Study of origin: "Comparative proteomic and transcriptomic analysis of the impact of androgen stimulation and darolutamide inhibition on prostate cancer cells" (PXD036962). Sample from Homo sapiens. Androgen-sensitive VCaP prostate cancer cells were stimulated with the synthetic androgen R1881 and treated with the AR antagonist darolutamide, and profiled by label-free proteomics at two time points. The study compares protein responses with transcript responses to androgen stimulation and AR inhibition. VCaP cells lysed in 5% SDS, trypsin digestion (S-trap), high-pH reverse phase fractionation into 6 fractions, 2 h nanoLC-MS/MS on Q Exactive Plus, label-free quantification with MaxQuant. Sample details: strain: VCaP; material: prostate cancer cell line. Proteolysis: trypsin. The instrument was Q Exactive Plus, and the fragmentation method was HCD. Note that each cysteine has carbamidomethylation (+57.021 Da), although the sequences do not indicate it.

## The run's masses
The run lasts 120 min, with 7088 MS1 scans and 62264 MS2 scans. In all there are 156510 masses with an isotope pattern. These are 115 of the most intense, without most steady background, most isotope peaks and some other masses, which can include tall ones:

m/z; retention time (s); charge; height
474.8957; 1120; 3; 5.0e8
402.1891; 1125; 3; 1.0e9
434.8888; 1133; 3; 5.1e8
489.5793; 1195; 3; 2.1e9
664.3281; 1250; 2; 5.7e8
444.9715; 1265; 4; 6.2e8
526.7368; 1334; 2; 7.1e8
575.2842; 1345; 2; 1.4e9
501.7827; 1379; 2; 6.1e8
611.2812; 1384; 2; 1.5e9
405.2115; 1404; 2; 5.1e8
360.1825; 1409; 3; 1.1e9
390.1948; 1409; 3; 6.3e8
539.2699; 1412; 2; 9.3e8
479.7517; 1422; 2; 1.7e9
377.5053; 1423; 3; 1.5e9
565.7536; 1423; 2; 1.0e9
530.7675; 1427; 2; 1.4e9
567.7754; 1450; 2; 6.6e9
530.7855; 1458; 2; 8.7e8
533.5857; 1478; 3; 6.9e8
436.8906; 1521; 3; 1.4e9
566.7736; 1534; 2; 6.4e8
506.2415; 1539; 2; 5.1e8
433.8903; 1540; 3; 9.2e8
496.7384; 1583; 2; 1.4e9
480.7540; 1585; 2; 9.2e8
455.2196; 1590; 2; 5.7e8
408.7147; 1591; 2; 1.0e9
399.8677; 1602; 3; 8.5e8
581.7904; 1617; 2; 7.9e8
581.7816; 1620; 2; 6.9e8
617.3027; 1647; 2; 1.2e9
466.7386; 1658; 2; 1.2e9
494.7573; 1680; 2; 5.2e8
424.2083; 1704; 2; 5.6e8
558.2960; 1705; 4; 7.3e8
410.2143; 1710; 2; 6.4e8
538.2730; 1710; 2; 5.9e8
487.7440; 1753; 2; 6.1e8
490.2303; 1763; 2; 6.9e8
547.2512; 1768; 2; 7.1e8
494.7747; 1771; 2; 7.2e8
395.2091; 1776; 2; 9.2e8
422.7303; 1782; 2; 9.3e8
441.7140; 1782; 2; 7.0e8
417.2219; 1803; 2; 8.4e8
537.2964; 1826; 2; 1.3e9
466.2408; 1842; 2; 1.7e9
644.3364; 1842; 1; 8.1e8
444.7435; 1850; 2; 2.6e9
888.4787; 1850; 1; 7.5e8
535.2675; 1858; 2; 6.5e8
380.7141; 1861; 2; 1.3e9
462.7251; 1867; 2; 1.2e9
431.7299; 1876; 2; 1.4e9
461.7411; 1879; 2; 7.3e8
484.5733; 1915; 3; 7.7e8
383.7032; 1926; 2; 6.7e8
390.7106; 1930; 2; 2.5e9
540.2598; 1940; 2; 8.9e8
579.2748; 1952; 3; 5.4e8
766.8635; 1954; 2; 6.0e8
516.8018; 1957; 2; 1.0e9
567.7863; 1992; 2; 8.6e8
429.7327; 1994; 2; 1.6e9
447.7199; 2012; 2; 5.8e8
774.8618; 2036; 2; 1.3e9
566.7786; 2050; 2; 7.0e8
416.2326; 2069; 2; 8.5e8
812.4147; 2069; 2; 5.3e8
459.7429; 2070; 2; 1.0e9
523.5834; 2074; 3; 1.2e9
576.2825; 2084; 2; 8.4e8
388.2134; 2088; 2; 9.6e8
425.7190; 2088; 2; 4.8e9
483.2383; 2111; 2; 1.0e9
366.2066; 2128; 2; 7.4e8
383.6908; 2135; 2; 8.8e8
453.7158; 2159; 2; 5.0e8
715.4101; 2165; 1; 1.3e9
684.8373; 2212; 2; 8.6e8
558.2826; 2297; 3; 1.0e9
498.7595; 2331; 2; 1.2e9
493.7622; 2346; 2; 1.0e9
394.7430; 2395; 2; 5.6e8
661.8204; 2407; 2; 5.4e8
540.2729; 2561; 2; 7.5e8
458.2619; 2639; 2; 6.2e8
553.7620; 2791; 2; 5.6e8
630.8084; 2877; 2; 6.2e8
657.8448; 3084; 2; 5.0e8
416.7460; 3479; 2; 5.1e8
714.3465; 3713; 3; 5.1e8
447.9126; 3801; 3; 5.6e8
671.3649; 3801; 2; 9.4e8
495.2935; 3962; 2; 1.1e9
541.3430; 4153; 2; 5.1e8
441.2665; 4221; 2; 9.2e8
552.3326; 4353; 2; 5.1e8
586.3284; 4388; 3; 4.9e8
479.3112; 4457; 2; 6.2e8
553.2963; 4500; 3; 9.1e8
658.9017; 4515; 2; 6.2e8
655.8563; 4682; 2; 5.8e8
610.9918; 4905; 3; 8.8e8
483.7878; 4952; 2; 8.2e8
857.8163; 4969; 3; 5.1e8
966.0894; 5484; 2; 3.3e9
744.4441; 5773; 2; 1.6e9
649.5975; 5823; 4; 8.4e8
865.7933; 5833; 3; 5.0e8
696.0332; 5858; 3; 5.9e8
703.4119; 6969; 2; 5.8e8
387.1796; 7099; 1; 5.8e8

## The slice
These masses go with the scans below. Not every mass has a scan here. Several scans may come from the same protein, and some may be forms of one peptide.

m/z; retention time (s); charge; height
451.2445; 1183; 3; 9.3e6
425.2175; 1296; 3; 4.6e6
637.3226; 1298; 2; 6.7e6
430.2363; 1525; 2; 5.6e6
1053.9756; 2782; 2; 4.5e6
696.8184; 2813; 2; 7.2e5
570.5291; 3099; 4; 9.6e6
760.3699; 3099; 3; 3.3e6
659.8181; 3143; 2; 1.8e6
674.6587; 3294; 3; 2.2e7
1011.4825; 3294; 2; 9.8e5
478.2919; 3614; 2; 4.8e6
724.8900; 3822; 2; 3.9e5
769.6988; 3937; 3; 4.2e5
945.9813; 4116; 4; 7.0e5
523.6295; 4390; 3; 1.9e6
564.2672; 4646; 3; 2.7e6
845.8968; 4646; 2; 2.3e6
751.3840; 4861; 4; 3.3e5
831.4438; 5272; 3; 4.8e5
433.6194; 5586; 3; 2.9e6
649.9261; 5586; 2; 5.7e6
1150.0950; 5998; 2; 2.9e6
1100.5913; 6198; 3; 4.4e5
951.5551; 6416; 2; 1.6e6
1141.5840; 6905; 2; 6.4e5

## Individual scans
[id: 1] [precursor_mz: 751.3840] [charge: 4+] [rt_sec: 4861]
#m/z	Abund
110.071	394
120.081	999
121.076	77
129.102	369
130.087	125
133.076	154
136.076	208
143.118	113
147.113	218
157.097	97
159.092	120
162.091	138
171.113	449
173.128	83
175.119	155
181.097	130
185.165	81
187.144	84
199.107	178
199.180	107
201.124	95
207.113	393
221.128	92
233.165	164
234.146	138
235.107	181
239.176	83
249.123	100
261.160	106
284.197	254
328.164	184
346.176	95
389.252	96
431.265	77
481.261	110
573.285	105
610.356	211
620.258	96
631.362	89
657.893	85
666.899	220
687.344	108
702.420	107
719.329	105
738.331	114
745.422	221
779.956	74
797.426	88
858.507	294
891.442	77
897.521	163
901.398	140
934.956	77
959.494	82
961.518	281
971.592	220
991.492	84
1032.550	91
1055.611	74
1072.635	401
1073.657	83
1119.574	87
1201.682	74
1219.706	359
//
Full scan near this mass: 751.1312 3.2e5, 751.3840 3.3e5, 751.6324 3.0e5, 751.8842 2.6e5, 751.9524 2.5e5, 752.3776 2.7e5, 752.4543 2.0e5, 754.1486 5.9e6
Sequences that fit:
1. FSPTFINNVISHTGTEHSAPAWM(+15.99)LLSK with an M+1 precursor - 0.80
From: Condensin-2 complex subunit D3 (NCAPD3, P42695), if the peptide is right
Assigned peaks:
y1 147.113
y2 234.146
y8 961.518
y8(2+) 481.261
y9 1032.550
y10 1119.574
y16(2+) 891.442
y17(2+) 934.956
y18(2+) 991.492
b2 235.107
y1-H2O 129.102
y1-NH3 130.087
y8-CH4SO 897.521
y18-CH4SO(2+) 959.494
a2 207.113
internal-PTF-H2O 328.164
internal-PTF 346.176
internal-PTFINN 687.344
Imm-H 110.071
Imm-F 120.081
Imm-W 159.092

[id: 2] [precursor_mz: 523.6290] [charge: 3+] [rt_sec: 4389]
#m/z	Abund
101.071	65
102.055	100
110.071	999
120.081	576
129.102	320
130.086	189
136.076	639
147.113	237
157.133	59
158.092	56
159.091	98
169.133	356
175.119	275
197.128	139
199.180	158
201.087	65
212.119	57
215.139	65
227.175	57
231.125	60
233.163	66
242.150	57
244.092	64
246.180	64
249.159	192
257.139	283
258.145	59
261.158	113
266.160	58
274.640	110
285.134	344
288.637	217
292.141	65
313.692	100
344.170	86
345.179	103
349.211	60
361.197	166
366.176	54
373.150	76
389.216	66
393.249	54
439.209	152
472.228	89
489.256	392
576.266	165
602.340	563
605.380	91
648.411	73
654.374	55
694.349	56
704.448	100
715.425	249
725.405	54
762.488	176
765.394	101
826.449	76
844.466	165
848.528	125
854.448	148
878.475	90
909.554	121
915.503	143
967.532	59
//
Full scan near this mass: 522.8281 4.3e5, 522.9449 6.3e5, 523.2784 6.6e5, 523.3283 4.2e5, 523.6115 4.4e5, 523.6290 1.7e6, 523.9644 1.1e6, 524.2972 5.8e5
Sequences that fit:
1. KHQFLAEILQWR - 0.99
From: Disco-interacting protein 2 homolog B (DIP2B, Q9P265)
Assigned peaks:
y1 175.119
y2 361.197
y3 489.256
y4 602.340
y5 715.425
y6 844.466
y7 915.503
b2 266.160
b5 654.374
b6 725.405
b7 854.448
b8 967.532
y1-NH3 158.092
y2-NH3 344.170
y3-NH3 472.228
y6-H2O 826.449
internal-IL-CO 199.180
internal-AE 201.087
internal-IL 227.175
internal-FL-CO 233.163
internal-LQ 242.150
internal-FL 261.158
internal-QFL 389.216
Imm-Q 101.071
Imm-E 102.055
Imm-H 110.071
Imm-F 120.081
Imm-W 159.091
Apparently also in the isolation window: HFPGHLLAWDFVK (3+, m/z 522.94): y1 147.113, y2 246.180, b2 285.134, y3 393.249, b4 439.209, b5 576.266, y6 765.394, y7 878.475

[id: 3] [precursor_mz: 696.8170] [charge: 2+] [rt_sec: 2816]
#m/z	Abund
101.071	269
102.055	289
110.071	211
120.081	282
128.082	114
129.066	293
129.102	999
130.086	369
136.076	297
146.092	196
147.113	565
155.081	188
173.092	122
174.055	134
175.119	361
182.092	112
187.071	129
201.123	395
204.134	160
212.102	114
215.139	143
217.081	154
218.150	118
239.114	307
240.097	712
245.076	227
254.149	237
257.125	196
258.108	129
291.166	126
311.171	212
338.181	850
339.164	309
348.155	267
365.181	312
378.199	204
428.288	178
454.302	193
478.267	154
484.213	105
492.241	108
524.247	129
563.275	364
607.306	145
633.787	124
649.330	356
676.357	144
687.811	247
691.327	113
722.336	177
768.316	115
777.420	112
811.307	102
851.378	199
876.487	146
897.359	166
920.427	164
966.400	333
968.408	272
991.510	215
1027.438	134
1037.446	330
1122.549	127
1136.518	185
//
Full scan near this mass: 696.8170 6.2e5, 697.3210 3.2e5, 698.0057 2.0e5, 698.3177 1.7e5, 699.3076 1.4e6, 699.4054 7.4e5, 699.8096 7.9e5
Sequences that fit:
1. QQVADEDEIW(+31.99)K - 0.90
From: Protein PRRC2C (PRRC2C, Q9Y520)
Assigned peaks:
y1 147.113
y2 365.181
y3 478.267
y4 607.306
y5 722.336
y6 851.378
y7 966.400
y8 1037.446
y9 1136.518
b2 257.125
y1-H2O 129.102
y1-NH3 130.086
y2-NH3 348.155
b2-H2O 239.114
b2-NH3 240.097
b3-H2O 338.181
b3-NH3 339.164
b5-H2O 524.247
b7-H2O 768.316
b8-H2O 897.359
a1 101.071
p-H2O(2+) 687.811
internal-AD 187.071
internal-DE-CO 217.081
internal-DE 245.076
Imm-E 102.055

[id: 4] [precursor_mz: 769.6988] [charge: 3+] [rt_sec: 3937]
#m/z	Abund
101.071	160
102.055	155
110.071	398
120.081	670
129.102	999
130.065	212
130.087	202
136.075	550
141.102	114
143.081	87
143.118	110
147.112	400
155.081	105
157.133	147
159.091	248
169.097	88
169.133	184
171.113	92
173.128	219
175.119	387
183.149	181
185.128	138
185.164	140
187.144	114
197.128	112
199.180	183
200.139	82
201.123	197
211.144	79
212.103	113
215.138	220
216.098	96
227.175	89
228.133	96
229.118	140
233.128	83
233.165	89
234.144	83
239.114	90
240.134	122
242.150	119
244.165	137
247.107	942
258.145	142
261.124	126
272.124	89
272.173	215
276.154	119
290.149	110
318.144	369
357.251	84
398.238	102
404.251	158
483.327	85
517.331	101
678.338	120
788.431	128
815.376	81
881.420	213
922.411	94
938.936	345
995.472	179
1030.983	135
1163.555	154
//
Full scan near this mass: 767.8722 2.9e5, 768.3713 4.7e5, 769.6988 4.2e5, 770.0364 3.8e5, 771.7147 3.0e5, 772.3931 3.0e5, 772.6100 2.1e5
Sequences that fit:
1. (+27.99)-FAALDNEEEDKEEEIIKEK - 0.30
From: ATP-binding cassette sub-family F member 1 (ABCF1, Q8NE71), if the peptide is right
Assigned peaks:
y1 147.112
y2 276.154
y3 404.251
y4 517.331
y14(2+) 881.420
y15(2+) 938.936
y16(2+) 995.472
y17(2+) 1030.983
b2 247.107
b3 318.144
y1-H2O 129.102
y1-NH3 130.087
y2-H2O 258.145
a3 290.149
Imm-E 102.055
Imm-F 120.081

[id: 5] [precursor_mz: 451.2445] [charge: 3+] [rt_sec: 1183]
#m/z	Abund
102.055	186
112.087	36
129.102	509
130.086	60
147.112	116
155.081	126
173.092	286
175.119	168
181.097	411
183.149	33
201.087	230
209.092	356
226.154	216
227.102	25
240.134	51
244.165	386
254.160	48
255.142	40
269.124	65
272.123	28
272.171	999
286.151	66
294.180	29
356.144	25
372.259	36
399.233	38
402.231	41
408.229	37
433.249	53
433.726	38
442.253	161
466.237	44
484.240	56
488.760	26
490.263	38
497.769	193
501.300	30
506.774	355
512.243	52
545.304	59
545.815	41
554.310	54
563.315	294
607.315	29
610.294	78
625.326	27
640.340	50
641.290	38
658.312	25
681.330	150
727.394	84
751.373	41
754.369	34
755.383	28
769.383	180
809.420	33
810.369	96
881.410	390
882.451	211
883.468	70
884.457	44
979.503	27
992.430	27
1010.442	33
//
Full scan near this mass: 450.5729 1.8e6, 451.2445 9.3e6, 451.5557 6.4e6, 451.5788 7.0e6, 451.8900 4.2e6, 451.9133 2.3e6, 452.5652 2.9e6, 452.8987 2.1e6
Sequences that fit:
1. EPIERPEEKPK - 0.99
From: Protein PRRC2C (PRRC2C, Q9Y520)
Assigned peaks:
y1 147.112
y2 244.165
y3 372.259
y4 501.300
y6 727.394
y7(2+) 442.253
y8(2+) 506.774
y9(2+) 563.315
y10(3+) 408.229
b2 227.102
b5 625.326
y1-H2O 129.102
y1-NH3 130.086
y2-H2O 226.154
y7-H2O(2+) 433.249
y8-H2O(2+) 497.769
y9-H2O(2+) 554.310
b2-H2O 209.092
b5-H2O 607.315
a1 102.055
internal-PEE 356.144
internal-IER 399.233
internal-PEEK 484.240
internal-ERPE 512.243
Imm-R-NH3 112.087

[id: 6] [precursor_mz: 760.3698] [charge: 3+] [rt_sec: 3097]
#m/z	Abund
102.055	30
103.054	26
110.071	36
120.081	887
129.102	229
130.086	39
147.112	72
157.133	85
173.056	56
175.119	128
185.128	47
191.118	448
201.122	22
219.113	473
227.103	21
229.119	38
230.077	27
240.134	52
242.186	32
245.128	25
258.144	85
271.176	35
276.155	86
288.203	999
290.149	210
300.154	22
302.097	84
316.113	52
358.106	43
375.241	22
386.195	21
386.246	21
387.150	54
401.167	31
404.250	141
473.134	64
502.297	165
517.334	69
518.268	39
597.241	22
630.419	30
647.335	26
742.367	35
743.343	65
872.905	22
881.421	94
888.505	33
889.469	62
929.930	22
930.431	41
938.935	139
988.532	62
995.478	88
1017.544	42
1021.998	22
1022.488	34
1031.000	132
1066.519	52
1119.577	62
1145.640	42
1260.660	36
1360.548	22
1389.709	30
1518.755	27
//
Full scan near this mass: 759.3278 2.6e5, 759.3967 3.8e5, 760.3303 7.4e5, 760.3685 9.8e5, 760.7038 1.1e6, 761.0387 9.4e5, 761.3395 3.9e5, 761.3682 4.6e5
Sequences that fit:
1. FAALDNEEEDKEEEIIKEK - 0.99
From: ATP-binding cassette sub-family F member 1 (ABCF1, Q8NE71)
Assigned peaks:
y1 147.112
y2 276.155
y3 404.250
y4 517.334
y5 630.419
y7 888.505
y8 1017.544
y9 1145.640
y10 1260.660
y11 1389.709
y12 1518.755
y14(2+) 881.421
y15(2+) 938.935
y16(2+) 995.478
y17(2+) 1031.000
y18(2+) 1066.519
b2 219.113
b3 290.149
y1-H2O 129.102
y1-NH3 130.086
y2-H2O 258.144
y14-NH3(2+) 872.905
y15-NH3(2+) 930.431
y17-H2O(2+) 1021.998
y17-NH3(2+) 1022.488
a2 191.118
internal-AL-CO 157.133
internal-AL 185.128
internal-LD-CO 201.122
internal-LD 229.119
internal-DN 230.077
internal-IK 242.186
internal-ALD 300.154
Imm-E 102.055
Imm-F 120.081

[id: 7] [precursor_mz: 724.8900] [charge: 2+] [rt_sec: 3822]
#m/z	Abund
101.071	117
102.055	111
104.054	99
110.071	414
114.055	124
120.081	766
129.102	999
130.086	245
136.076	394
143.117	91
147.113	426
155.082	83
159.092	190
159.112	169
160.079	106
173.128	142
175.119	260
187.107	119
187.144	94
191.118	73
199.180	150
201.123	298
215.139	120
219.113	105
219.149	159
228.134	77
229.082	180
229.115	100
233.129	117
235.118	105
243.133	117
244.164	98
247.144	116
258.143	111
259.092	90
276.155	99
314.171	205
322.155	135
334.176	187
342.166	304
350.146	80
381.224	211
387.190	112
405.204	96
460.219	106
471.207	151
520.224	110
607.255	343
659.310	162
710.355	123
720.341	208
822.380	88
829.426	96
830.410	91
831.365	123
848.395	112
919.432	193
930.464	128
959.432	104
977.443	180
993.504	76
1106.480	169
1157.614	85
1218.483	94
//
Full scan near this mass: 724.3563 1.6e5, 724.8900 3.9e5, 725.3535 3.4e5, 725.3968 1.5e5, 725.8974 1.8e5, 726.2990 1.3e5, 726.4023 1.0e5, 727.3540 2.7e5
Sequences that fit:
1. KYATLSLFNTYK - 0.60
From: Protein PRRC2C (PRRC2C, Q9Y520), if the peptide is right
Assigned peaks:
y1 147.113
y10 1157.614
y1-H2O 129.102
y1-NH3 130.086
Imm-F 120.081
Imm-Y 136.076

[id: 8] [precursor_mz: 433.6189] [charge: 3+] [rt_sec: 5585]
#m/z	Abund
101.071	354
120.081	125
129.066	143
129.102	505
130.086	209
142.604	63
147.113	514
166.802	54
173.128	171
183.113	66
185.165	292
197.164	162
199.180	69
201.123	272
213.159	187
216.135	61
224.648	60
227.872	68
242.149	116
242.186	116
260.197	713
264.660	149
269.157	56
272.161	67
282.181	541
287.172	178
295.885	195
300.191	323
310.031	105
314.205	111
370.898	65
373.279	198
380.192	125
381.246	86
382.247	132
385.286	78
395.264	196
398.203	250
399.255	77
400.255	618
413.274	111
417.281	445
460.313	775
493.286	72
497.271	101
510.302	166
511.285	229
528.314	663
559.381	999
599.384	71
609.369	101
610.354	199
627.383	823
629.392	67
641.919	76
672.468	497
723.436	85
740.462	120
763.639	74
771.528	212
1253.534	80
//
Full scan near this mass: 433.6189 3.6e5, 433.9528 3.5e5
Sequences that fit:
1. KSALQVLVSILK - 0.99
From: Condensin-2 complex subunit D3 (NCAPD3, P42695)
Assigned peaks:
y1 147.113
y2 260.197
y3 373.279
y4 460.313
y5 559.381
y6 672.468
y7 771.528
b2 216.135
b3 287.172
b4 400.255
b5 528.314
b5(2+) 264.660
b6 627.383
b7 740.462
y1-H2O 129.102
y1-NH3 130.086
y2-H2O 242.186
b3-H2O 269.157
b4-H2O 382.247
b5-H2O 510.302
b5-NH3 511.285
b6-H2O 609.369
b6-NH3 610.354
b7-NH3 723.436
a6 599.384
internal-SI-CO 173.128
internal-SI-H2O 183.113
internal-VL-CO 185.165
internal-SI 201.123
internal-VL 213.159
internal-LQ 242.149
internal-SAL 272.161
internal-LVS-H2O 282.181
internal-LVS 300.191
internal-SIL 314.205
internal-LVSI 413.274
Imm-Q 101.071

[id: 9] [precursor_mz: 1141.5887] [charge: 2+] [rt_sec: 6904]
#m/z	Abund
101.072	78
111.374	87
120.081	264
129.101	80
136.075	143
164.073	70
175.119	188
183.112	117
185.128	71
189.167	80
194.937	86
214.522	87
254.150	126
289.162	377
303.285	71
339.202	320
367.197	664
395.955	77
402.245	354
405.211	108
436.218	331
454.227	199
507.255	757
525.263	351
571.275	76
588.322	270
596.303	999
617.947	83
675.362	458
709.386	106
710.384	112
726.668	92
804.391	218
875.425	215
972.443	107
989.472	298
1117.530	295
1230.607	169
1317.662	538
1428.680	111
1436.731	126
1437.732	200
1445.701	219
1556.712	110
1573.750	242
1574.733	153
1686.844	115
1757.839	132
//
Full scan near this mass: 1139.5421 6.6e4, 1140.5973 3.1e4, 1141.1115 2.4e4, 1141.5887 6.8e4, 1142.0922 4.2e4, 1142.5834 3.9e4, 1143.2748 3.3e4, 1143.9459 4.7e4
Sequences that fit:
1. (-17.03)-QAALSAALQQSLQNAESWINR - 0.90
From: Disco-interacting protein 2 homolog B (DIP2B, Q9P265)
Assigned peaks:
y1 175.119
y2 289.162
y3 402.245
y4 588.322
y5 675.362
y6 804.391
y7 875.425
y8 989.472
y9 1117.530
y10 1230.607
y11 1317.662
y12 1445.701
y13 1573.750
y14 1686.844
b4 367.197
b5 454.227
b6 525.263
b7 596.303
b8 709.386
y8-NH3 972.443
y12-NH3 1428.680
y13-NH3 1556.712
b5-H2O 436.218
b6-H2O 507.255
a4 339.202
internal-AL 185.128
Imm-Q 101.072

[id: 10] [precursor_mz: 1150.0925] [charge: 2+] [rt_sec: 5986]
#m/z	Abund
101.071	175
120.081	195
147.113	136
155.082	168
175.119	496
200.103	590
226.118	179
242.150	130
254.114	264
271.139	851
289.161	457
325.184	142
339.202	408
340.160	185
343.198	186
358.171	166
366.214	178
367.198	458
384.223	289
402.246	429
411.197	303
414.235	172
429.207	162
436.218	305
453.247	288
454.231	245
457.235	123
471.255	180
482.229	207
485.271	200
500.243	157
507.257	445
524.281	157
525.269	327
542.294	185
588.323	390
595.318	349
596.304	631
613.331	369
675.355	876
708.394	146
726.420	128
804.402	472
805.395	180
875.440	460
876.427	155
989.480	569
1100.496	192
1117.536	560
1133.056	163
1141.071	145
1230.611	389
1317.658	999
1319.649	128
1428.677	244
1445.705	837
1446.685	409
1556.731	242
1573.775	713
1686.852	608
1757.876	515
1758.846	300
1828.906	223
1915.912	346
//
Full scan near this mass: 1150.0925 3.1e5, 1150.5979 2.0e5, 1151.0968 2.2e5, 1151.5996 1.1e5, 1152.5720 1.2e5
Relative to scan 9, this peptide measures about 17.01 Da heavier. The peaks in common include that scan's y7, y8, y9, y10, y11, y12, y13 and y14.
Sequences that fit:
1. QAALSAALQQSLQNAESWINR - 0.99
From: Disco-interacting protein 2 homolog B (DIP2B, Q9P265)
Assigned peaks:
y1 175.119
y2 289.161
y3 402.246
y4 588.323
y5 675.355
y6 804.402
y7 875.440
y8 989.480
y9 1117.536
y10 1230.611
y11 1317.658
y12 1445.705
y13 1573.775
y14 1686.852
y15 1757.876
y16 1828.906
b2 200.103
b3 271.139
b4 384.223
b5 471.255
b6 542.294
b7 613.331
b8 726.420
y9-NH3 1100.496
y12-NH3 1428.677
y13-NH3 1556.731
b3-NH3 254.114
b4-H2O 366.214
b4-NH3 367.198
b5-H2O 453.247
b5-NH3 454.231
b6-H2O 524.281
b6-NH3 525.269
b7-H2O 595.318
b7-NH3 596.304
b8-H2O 708.394
a1 101.071
p-H2O(2+) 1141.071
internal-LQ 242.150
internal-AALS 343.198

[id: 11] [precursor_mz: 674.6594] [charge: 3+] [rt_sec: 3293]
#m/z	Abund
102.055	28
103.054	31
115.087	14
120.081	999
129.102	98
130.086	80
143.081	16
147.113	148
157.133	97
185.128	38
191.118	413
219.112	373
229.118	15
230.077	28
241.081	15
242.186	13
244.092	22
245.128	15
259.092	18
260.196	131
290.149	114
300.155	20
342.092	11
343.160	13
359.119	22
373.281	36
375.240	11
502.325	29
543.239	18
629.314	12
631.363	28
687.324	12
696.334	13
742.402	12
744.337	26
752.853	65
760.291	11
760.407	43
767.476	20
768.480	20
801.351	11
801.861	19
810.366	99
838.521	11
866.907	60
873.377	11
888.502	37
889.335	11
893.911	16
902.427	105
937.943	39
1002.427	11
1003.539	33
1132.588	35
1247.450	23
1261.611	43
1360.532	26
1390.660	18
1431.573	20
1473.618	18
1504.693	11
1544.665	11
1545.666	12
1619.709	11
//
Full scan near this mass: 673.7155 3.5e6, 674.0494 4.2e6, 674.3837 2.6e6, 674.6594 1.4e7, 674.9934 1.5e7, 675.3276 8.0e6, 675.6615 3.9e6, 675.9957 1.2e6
Against scan 6, this peptide measures about 257.13 Da lighter. Recurring here: scan 6's b2, b3 and y1. Moved by the same mass: scan 6's y4 to 260.196 (y2 here), y5 to 373.281 (y3 here), y7 to 631.363 (y5 here), y8 to 760.407 (y6 here), y9 to 888.502 (y7 here).
Sequences that fit:
1. FAALDNEEEDKEEEIIK - 0.99
From: ATP-binding cassette sub-family F member 1 (ABCF1, Q8NE71)
Assigned peaks:
y1 147.113
y2 260.196
y3 373.281
y4 502.325
y5 631.363
y6 760.407
y7 888.502
y10 1261.611
y11 1390.660
y12 1504.693
y12(2+) 752.853
y13(2+) 810.366
y14(2+) 866.907
y15(2+) 902.427
y16(2+) 937.943
b2 219.112
b3 290.149
y1-H2O 129.102
y1-NH3 130.086
y2-H2O 242.186
y6-H2O 742.402
y11-NH3(2+) 687.324
y12-NH3(2+) 744.337
y15-NH3(2+) 893.911
a2 191.118
internal-AA-CO 115.087
internal-AA 143.081
internal-AL-CO 157.133
internal-AL 185.128
internal-LD 229.118
internal-DN 230.077
internal-EE-H2O 241.081
internal-NE 244.092
internal-EE 259.092
internal-ALD 300.155
internal-LDN 343.160
internal-DNE 359.119
Imm-E 102.055
Imm-F 120.081

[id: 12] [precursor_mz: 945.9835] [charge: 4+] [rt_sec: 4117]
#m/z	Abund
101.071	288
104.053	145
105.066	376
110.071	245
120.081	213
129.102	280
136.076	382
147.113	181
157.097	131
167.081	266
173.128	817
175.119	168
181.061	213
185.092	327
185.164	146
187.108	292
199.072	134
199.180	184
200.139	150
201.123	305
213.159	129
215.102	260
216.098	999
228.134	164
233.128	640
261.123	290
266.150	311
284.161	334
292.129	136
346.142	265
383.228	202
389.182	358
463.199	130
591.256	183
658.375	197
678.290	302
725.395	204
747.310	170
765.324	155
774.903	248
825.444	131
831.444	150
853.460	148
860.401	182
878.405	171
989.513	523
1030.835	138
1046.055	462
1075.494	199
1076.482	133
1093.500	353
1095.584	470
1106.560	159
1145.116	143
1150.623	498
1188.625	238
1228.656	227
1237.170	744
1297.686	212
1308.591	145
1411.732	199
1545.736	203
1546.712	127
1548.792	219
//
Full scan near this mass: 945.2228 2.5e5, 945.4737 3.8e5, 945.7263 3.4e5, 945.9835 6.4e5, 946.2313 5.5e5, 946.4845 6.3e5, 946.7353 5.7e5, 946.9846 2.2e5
Sequences that fit:
1. SQPAFM(+15.99)QSSLSQPSVVLSGTAIHNFPTVQHQELAK - 0.99
From: Protein PRRC2C (PRRC2C, Q9Y520)
Assigned peaks:
y1 147.113
y6 725.395
y7 853.460
y10 1150.623
y11 1297.686
y12 1411.732
y13 1548.792
y13(2+) 774.903
y14(2+) 831.444
y18(2+) 989.513
y19(2+) 1046.055
y20(2+) 1095.584
y21(2+) 1145.116
y22(2+) 1188.625
y23(2+) 1237.170
b2 216.098
b6 678.290
b10 1093.500
b12 1308.591
y1-H2O 129.102
y2-H2O 200.139
y2-NH3 201.123
y23-NH3(2+) 1228.656
b2-NH3 199.072
b10-H2O 1075.494
b10-NH3 1076.482
internal-PS-CO 157.097
internal-PS-H2O 167.081
internal-PS 185.092
internal-VL-CO 185.164
internal-SV 187.108
internal-VL 213.159
internal-VQ 228.134
internal-PSV-H2O 266.150
internal-PSV 284.161
internal-PSVV 383.228
internal-PAFM(+15.99) 463.199
internal-PAFM(+15.99)Q 591.256
Imm-Q 101.071
Imm-M 104.053
Imm-H 110.071
Imm-F 120.081

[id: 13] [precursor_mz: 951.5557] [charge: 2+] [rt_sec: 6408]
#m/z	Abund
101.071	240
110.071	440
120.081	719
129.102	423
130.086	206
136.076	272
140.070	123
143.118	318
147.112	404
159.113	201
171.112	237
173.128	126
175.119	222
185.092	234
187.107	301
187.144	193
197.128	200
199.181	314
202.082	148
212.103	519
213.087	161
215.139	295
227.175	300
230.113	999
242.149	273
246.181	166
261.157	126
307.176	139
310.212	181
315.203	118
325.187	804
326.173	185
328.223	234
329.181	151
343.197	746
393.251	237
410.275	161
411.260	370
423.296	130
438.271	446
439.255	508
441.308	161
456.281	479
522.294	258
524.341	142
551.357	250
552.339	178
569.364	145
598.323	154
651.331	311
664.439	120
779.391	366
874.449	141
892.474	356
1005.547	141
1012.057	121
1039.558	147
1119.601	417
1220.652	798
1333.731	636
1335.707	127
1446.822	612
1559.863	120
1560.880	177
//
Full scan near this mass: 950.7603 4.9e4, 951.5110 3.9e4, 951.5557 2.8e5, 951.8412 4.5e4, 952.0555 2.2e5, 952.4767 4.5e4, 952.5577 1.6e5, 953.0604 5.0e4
Sequences that fit:
1. QTLILLTNLLQEEFVK - 0.99
From: Condensin-2 complex subunit D3 (NCAPD3, P42695)
Assigned peaks:
y1 147.112
y2 246.181
y3 393.251
y4 522.294
y5 651.331
y6 779.391
y7 892.474
y9 1119.601
y10 1220.652
y11 1333.731
y12 1446.822
b2 230.113
b3 343.197
b4 456.281
b5 569.364
y1-H2O 129.102
y1-NH3 130.086
b2-H2O 212.103
b2-NH3 213.087
b3-H2O 325.187
b3-NH3 326.173
b4-H2O 438.271
b4-NH3 439.255
b5-H2O 551.357
b5-NH3 552.339
b6-H2O 664.439
a1 101.071
a3 315.203
internal-TL-CO 187.144
internal-TL-H2O 197.128
internal-LI-CO 199.181
internal-TL 215.139
internal-LI 227.175
internal-LQ 242.149
internal-TLI-H2O 310.212
internal-TLI 328.223
internal-LTN 329.181
internal-TLIL 441.308
Imm-F 120.081

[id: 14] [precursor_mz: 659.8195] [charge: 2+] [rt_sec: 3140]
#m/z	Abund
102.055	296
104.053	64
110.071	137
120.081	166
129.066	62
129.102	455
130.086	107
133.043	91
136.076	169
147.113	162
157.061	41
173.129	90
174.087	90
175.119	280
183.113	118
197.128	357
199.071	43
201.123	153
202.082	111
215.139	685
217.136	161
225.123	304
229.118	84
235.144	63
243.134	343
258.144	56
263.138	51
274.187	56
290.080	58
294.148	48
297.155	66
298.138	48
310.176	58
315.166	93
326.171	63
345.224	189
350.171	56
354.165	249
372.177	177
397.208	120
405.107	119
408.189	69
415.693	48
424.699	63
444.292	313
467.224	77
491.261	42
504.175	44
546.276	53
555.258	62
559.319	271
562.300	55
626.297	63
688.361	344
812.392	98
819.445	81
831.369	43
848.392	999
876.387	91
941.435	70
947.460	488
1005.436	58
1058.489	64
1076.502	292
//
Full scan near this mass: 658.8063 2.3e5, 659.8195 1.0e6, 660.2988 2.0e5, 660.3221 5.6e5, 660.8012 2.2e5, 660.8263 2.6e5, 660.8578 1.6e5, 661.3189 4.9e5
Sequences that fit:
1. ELEVCEDVAVR - 0.99
From: Condensin-2 complex subunit D3 (NCAPD3, P42695)
Assigned peaks:
y1 175.119
y2 274.187
y3 345.224
y4 444.292
y5 559.319
y6 688.361
y7 848.392
y7(2+) 424.699
y8 947.460
y9 1076.502
b2 243.134
b3 372.177
y7-NH3 831.369
y7-H2O(2+) 415.693
y9-H2O 1058.489
b2-H2O 225.123
b3-H2O 354.165
a1 102.055
a2 215.139
internal-EV-CO 201.123
internal-EV 229.118
internal-CE 290.080
internal-CED 405.107
internal-VCED 504.175
Imm-C(cam) 133.043
Apparently also in the isolation window: NSLESYAFNM(+15.99)K (2+, m/z 660.30): y1 147.113, b2 202.082, y2 294.148, b3 315.166, y3 408.189, y4 555.258, y5 626.297, y7 876.387, y8 1005.436

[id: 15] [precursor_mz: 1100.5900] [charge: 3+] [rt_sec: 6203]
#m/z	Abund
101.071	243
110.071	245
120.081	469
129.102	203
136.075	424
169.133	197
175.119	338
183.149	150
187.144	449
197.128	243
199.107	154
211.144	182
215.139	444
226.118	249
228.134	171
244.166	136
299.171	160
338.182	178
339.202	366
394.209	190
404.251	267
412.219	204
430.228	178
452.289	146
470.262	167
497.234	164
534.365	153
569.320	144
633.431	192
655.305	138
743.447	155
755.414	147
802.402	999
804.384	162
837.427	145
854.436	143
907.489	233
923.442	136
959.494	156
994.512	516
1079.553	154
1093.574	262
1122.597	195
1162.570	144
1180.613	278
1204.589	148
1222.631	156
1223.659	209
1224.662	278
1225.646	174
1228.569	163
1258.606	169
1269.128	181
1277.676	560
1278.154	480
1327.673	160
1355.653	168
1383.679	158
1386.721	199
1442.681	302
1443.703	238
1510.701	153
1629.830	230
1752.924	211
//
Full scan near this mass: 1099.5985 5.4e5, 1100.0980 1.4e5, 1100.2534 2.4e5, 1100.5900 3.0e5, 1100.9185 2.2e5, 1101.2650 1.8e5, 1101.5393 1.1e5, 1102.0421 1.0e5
Sequences that fit:
1. LPQLYKPPTPEMLAYLDFSVSTTGMLTGVK with an M+2 precursor - 0.90
From: Disco-interacting protein 2 homolog B (DIP2B, Q9P265)
Assigned peaks:
y4 404.251
y9 907.489
y10 994.512
y11 1093.574
y12 1180.613
y13 1327.673
y24(2+) 1278.154
b2 211.144
b3 339.202
b4 452.289
b6 743.447
y1-H2O 129.102
y24-H2O(2+) 1269.128
a2 183.149
Imm-Q 101.071
Imm-F 120.081
Imm-Y 136.075

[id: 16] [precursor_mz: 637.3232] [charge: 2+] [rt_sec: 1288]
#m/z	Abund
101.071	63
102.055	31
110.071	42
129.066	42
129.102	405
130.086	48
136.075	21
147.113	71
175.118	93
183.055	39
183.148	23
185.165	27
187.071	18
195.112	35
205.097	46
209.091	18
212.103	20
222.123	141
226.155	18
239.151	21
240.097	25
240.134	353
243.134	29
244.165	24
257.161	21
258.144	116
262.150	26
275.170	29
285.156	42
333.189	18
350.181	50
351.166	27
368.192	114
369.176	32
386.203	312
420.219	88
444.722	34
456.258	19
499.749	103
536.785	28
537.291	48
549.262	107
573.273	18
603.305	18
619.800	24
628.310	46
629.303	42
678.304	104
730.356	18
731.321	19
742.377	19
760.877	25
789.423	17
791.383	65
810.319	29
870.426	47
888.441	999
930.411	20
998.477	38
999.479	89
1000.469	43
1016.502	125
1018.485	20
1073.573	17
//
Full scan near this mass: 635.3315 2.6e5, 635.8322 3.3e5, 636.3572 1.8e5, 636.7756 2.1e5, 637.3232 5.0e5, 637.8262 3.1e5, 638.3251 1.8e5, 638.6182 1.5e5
Sequences that fit:
1. EKQPLEESASR - 0.99
From: rRNA methyltransferase 3, mitochondrial (MRM3, Q9HC36)
Assigned peaks:
y1 175.118
y2 262.150
y3 333.189
y4 420.219
y5 549.262
y6 678.304
y7 791.383
y8 888.441
y8(2+) 444.722
y9 1016.502
b2 258.144
b3 386.203
y8-H2O 870.426
y9-NH3 999.479
y9-H2O(2+) 499.749
b2-H2O 240.134
b3-H2O 368.192
b3-NH3 369.176
a1 102.055
p-H2O(2+) 628.310
internal-LE 243.134
internal-KQ 257.161
Imm-Q 101.071

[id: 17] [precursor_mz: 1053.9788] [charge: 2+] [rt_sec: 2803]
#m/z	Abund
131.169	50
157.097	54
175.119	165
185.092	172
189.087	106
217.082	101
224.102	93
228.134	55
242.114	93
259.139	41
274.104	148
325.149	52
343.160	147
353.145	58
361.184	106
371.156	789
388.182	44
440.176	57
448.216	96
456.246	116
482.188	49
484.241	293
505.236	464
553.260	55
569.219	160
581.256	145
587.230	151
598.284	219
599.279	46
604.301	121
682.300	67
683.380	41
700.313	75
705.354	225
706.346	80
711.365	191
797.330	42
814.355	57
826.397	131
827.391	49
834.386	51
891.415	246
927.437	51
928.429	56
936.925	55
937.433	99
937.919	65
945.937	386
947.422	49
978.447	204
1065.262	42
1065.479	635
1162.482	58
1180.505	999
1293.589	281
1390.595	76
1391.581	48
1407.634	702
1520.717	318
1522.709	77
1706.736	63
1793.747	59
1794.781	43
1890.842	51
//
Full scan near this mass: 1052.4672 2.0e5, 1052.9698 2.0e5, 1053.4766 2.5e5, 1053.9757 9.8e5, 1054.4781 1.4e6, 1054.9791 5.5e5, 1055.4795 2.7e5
Sequences that fit:
1. SEPSGEINIDSSGETVGSGER - 0.98
From: Condensin-2 complex subunit D3 (NCAPD3, P42695)
Assigned peaks:
y1 175.119
y3 361.184
y4 448.216
y5 505.236
y6 604.301
y7 705.354
y8 834.386
y9 891.415
y10 978.447
y11 1065.479
y12 1180.505
y13 1293.589
y14 1407.634
y15 1520.717
y19(2+) 945.937
b2 217.082
b6 587.230
b7 700.313
b8 814.355
b9 927.437
y14-NH3 1390.595
y19-H2O(2+) 936.925
b5-H2O 440.176
b6-H2O 569.219
b7-H2O 682.300
b8-NH3 797.330
a2 189.087
internal-VG 157.097
internal-PS 185.092
internal-PSG-H2O 224.102
internal-IN 228.134
internal-PSG 242.114
internal-SGE 274.104
internal-NID 343.160
internal-EPSG 371.156
internal-INID 456.246
internal-PSGEI 484.241
internal-PSGEIN 598.284
y19-H2O(2+) 13C 937.433

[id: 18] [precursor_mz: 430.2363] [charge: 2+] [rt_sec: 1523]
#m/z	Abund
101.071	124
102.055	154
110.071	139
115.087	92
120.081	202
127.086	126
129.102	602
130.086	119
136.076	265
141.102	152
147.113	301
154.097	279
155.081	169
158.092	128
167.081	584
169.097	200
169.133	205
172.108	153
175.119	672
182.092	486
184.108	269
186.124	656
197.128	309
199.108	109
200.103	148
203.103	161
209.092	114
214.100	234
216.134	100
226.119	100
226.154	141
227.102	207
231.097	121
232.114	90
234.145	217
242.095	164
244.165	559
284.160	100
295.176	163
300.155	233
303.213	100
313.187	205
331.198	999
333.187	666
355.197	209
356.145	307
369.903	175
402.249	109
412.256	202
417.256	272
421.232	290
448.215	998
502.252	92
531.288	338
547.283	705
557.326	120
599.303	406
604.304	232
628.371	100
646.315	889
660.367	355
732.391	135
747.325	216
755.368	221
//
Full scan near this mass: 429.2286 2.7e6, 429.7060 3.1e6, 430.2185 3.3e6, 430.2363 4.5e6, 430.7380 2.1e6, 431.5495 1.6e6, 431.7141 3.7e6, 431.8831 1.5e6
Sequences that fit:
1. QAIVN(+0.98)ASR - 0.99
From: Copine-3 (CPNE3, O75131)
Assigned peaks:
y1 175.119
y3 333.187
y4 448.215
y5 547.283
y6 660.367
b2 200.103
b3 313.187
b4 412.256
y1-NH3 158.092
b2-H2O 182.092
b3-H2O 295.176
a1 101.071
a2 172.108
p-H2O(2+) 421.232

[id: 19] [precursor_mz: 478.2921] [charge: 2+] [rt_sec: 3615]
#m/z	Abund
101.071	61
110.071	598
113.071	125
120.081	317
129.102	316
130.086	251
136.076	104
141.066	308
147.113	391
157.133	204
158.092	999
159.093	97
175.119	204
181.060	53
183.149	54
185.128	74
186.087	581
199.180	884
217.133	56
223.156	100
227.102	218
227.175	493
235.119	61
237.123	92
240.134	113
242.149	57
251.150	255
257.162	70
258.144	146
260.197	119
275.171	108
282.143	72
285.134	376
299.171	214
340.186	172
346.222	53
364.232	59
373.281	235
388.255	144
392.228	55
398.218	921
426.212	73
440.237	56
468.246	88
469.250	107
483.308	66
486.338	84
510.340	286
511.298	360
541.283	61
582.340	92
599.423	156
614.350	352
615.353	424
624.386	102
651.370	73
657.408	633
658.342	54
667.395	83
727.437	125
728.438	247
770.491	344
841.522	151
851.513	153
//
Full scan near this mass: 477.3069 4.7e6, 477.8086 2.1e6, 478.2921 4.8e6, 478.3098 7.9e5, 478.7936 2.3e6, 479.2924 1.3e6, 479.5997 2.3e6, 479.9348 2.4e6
Sequences that fit:
1. NAIFHLLK - 0.99
From: Condensin-2 complex subunit D3 (NCAPD3, P42695)
Assigned peaks:
y1 147.113
y2 260.197
y3 373.281
y4 510.340
y5 657.408
y6 770.491
y7 841.522
b2 186.087
b3 299.171
y1-H2O 129.102
y1-NH3 130.086
b3-NH3 282.143
a2 158.092
internal-HLL 364.232
internal-IFH 398.218
internal-IFHL 511.298
Imm-H 110.071
Imm-F 120.081

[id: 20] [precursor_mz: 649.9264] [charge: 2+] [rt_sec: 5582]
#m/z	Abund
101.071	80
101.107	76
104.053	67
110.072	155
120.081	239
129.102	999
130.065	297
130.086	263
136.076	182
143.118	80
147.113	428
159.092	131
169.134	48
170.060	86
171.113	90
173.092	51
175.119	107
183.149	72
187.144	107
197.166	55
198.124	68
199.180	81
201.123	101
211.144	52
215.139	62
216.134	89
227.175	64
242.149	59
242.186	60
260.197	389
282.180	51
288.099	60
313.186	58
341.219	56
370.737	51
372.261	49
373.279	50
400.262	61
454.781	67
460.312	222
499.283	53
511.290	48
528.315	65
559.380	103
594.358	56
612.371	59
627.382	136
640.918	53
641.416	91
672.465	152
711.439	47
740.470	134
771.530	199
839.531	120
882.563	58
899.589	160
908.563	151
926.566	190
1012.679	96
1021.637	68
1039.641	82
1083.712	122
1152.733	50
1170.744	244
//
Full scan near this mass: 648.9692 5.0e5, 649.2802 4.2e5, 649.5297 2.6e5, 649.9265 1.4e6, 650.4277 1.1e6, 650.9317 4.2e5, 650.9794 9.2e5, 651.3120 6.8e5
Same neutral mass as scan 8, at another charge and at about the same time. Recurring here: that scan's b7, y1, y2, y3, y4, y5, y6 and y7.
Sequences that fit:
1. KSALQVLVSILK - 0.99
From: Condensin-2 complex subunit D3 (NCAPD3, P42695)
Assigned peaks:
y1 147.113
y2 260.197
y3 373.279
y4 460.312
y5 559.380
y6 672.465
y7 771.530
y8 899.589
y9 1012.679
y10 1083.712
y11 1170.744
b2 216.134
b5 528.315
b6 627.382
b7 740.470
b7(2+) 370.737
b8 839.531
b9 926.566
b10 1039.641
b11 1152.733
y1-H2O 129.102
y1-NH3 130.086
y2-H2O 242.186
y8-NH3 882.563
b2-H2O 198.124
b5-NH3 511.290
b9-H2O 908.563
b9-H2O(2+) 454.781
b10-H2O 1021.637
a1 101.107
p-H2O(2+) 640.918
p-NH3(2+) 641.416
internal-IL-CO 199.180
internal-SI 201.123
internal-IL 227.175
internal-LQ 242.149
internal-ALQ 313.186
internal-LQV 341.219
Imm-Q 101.071

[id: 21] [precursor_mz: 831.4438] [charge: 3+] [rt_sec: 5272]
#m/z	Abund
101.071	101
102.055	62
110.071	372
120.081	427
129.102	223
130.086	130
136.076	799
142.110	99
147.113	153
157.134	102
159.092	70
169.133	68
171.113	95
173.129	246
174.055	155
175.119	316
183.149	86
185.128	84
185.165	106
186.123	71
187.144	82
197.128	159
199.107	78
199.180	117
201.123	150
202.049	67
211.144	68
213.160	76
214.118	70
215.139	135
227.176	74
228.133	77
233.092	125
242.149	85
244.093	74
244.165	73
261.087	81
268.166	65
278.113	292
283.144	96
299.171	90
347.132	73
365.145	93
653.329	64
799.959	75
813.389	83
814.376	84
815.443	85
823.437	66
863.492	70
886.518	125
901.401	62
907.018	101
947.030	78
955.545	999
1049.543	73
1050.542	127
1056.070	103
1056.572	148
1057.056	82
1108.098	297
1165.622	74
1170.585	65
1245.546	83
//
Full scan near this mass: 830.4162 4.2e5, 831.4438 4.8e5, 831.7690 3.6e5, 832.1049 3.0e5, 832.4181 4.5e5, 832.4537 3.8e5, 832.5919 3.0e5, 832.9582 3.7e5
Sequences that fit:
1. YNSW(+31.99)PSSLQELLRPTFPGVIR - 0.40
From: UDP-glucose:glycoprotein glucosyltransferase 1 (UGGT1, Q9NYU2), if the peptide is right
Assigned peaks:
y1 175.119
y8 886.518
y16(2+) 907.018
y17(2+) 955.545
y19(2+) 1108.098
b2 278.113
b3 365.145
y17-NH3(2+) 947.030
y18-NH3(2+) 1056.070
b2-NH3 261.087
b3-H2O 347.132
internal-PT-CO 171.113
internal-SL-CO 173.129
internal-VI-CO 185.165
internal-PT 199.107
internal-LL-CO 199.180
internal-SL 201.123
internal-VI 213.160
internal-LL 227.176
internal-LQ 242.149
Imm-Q 101.071
Imm-E 102.055
Imm-F 120.081
Imm-Y 136.076
Imm-W 159.092
y18-NH3(2+) 13C 1056.572

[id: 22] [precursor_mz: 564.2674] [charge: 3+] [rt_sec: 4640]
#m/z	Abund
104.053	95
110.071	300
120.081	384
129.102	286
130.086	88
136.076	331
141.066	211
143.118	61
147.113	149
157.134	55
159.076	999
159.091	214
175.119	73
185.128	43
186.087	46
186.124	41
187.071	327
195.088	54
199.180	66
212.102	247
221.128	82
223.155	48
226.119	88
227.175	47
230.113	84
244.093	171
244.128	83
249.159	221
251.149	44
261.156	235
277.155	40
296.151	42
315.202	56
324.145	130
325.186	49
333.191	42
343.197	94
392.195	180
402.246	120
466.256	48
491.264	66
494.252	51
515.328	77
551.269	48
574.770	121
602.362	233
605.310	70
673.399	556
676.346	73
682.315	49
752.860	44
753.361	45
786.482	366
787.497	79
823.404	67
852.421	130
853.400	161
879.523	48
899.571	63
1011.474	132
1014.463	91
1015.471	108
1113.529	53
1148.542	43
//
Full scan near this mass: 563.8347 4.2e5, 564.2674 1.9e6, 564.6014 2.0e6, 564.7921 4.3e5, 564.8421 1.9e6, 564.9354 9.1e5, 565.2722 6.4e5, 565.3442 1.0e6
Sequences that fit:
1. DAGLWHGMFANVMNK - 0.99
From: Disco-interacting protein 2 homolog B (DIP2B, Q9P265)
Assigned peaks:
y1 147.113
y2 261.156
y3 392.195
y4 491.264
y5 605.310
y6 676.346
y9 1011.474
y10 1148.542
y10(2+) 574.770
y13(2+) 752.860
b2 187.071
b3 244.093
y1-H2O 129.102
y1-NH3 130.086
y2-NH3 244.128
a2 159.076
internal-AN 186.087
internal-HG 195.088
internal-WH-CO 296.151
internal-WH 324.145
internal-GLWH 494.252
Imm-M 104.053
Imm-H 110.071
Imm-F 120.081
Imm-W 159.091
y13(2+) 13C 753.361
Apparently also in the isolation window: GTALLASLGLGR (2+, m/z 564.84): y1 175.119, b3 230.113, b4 343.197, y4 402.246, y5 515.328, y6 602.362, y7 673.399, y8 786.482, y9 899.571

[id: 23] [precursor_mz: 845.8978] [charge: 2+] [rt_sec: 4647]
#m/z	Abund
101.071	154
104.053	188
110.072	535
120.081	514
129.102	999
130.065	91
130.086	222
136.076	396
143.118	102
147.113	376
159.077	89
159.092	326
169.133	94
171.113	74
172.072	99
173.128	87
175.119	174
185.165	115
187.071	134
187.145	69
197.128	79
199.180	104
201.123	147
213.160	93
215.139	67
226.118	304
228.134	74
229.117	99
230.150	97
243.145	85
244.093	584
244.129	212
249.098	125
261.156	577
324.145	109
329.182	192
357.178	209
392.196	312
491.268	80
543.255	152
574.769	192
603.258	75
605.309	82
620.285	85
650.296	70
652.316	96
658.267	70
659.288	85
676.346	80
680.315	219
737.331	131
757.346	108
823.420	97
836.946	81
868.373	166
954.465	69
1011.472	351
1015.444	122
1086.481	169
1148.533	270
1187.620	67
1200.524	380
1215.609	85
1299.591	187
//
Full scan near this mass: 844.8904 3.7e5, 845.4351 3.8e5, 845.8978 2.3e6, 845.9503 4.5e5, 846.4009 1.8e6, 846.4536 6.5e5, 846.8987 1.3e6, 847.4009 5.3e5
The same neutral mass as scan 22, at another charge and at about the same time. The peaks in common include that scan's y2, y3, y4, y5, y6, y9, y10 and y10(2+).
Sequences that fit:
1. DAGLWHGMFANVMNK - 0.99
From: Disco-interacting protein 2 homolog B (DIP2B, Q9P265)
Assigned peaks:
y1 147.113
y2 261.156
y3 392.196
y4 491.268
y5 605.309
y6 676.346
y7 823.420
y9 1011.472
y10 1148.533
y10(2+) 574.769
b2 187.071
b3 244.093
b4 357.178
b5 543.255
b6 680.315
b7 737.331
b8 868.373
b9 1015.444
b10 1086.481
b11 1200.524
b12 1299.591
b12(2+) 650.296
y1-H2O 129.102
y1-NH3 130.086
y2-H2O 243.145
y2-NH3 244.129
y11-NH3(2+) 659.288
a2 159.077
a4 329.182
a6 652.316
internal-GL-CO 143.118
internal-GL 171.113
internal-WH 324.145
Imm-M 104.053
Imm-H 110.072
Imm-F 120.081
Imm-W 159.092

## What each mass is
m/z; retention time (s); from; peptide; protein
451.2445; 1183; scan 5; EPIERPEEKPK; PRRC2C
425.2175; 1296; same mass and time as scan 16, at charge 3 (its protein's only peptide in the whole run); EKQPLEESASR; MRM3 (rests on one peptide)
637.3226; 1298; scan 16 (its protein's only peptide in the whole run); EKQPLEESASR; MRM3 (rests on one peptide)
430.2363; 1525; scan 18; QAIVN(+0.98)ASR; CPNE3
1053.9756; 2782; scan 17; SEPSGEINIDSSGETVGSGER; NCAPD3
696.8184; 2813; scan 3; QQVADEDEIW(+31.99)K; PRRC2C
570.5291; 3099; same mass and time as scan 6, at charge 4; FAALDNEEEDKEEEIIKEK; ABCF1
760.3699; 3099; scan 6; FAALDNEEEDKEEEIIKEK; ABCF1
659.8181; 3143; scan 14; ELEVCEDVAVR; NCAPD3
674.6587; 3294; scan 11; FAALDNEEEDKEEEIIK; ABCF1
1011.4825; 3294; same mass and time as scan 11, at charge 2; FAALDNEEEDKEEEIIK; ABCF1
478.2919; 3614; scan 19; NAIFHLLK; NCAPD3
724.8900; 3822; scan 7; KYATLSLFNTYK (uncertain); PRRC2C, if the peptide is right
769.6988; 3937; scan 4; (+27.99)-FAALDNEEEDKEEEIIKEK (only a guess); ABCF1, if the peptide is right
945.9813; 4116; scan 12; SQPAFM(+15.99)QSSLSQPSVVLSGTAIHNFPTVQHQELAK; PRRC2C
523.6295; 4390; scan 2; KHQFLAEILQWR; DIP2B
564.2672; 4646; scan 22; DAGLWHGMFANVMNK; DIP2B
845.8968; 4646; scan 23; DAGLWHGMFANVMNK; DIP2B
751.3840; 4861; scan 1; FSPTFINNVISHTGTEHSAPAWM(+15.99)LLSK with an M+1 precursor (uncertain); NCAPD3, if the peptide is right
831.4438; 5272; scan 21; YNSW(+31.99)PSSLQELLRPTFPGVIR (only a guess); UGGT1, if the peptide is right
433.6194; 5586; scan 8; KSALQVLVSILK; NCAPD3
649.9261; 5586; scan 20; KSALQVLVSILK; NCAPD3
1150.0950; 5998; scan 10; QAALSAALQQSLQNAESWINR; DIP2B
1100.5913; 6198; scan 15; LPQLYKPPTPEMLAYLDFSVSTTGMLTGVK with an M+2 precursor; DIP2B
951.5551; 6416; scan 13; QTLILLTNLLQEEFVK; NCAPD3
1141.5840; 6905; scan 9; (-17.03)-QAALSAALQQSLQNAESWINR; DIP2B

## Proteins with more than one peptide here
- Scans 2, 9, 10, 15, 22 and 23: 4 peptides of Disco-interacting protein 2 homolog B (DIP2B, Q9P265). These scans cover residues 157-177, 564-578, 987-998 and 1141-1170 of its 1576 residues.
- Scans 3, 5 and 12: 3 peptides of Protein PRRC2C (PRRC2C, Q9Y520). These scans cover residues 436-446, 958-968 and 2469-2503 of its 2896 residues. Scan 7 may belong here too.
- Scans 6 and 11: 2 peptides of ATP-binding cassette sub-family F member 1 (ABCF1, Q8NE71). These scans cover residues 193-211 of its 845 residues. Scan 4 may belong here too.
- Scans 8, 13, 14, 17, 19 and 20: 5 peptides of Condensin-2 complex subunit D3 (NCAPD3, P42695). These scans cover residues 214-221, 520-540, 559-570, 948-958 and 997-1012 of its 1498 residues. Scan 1 may belong here too.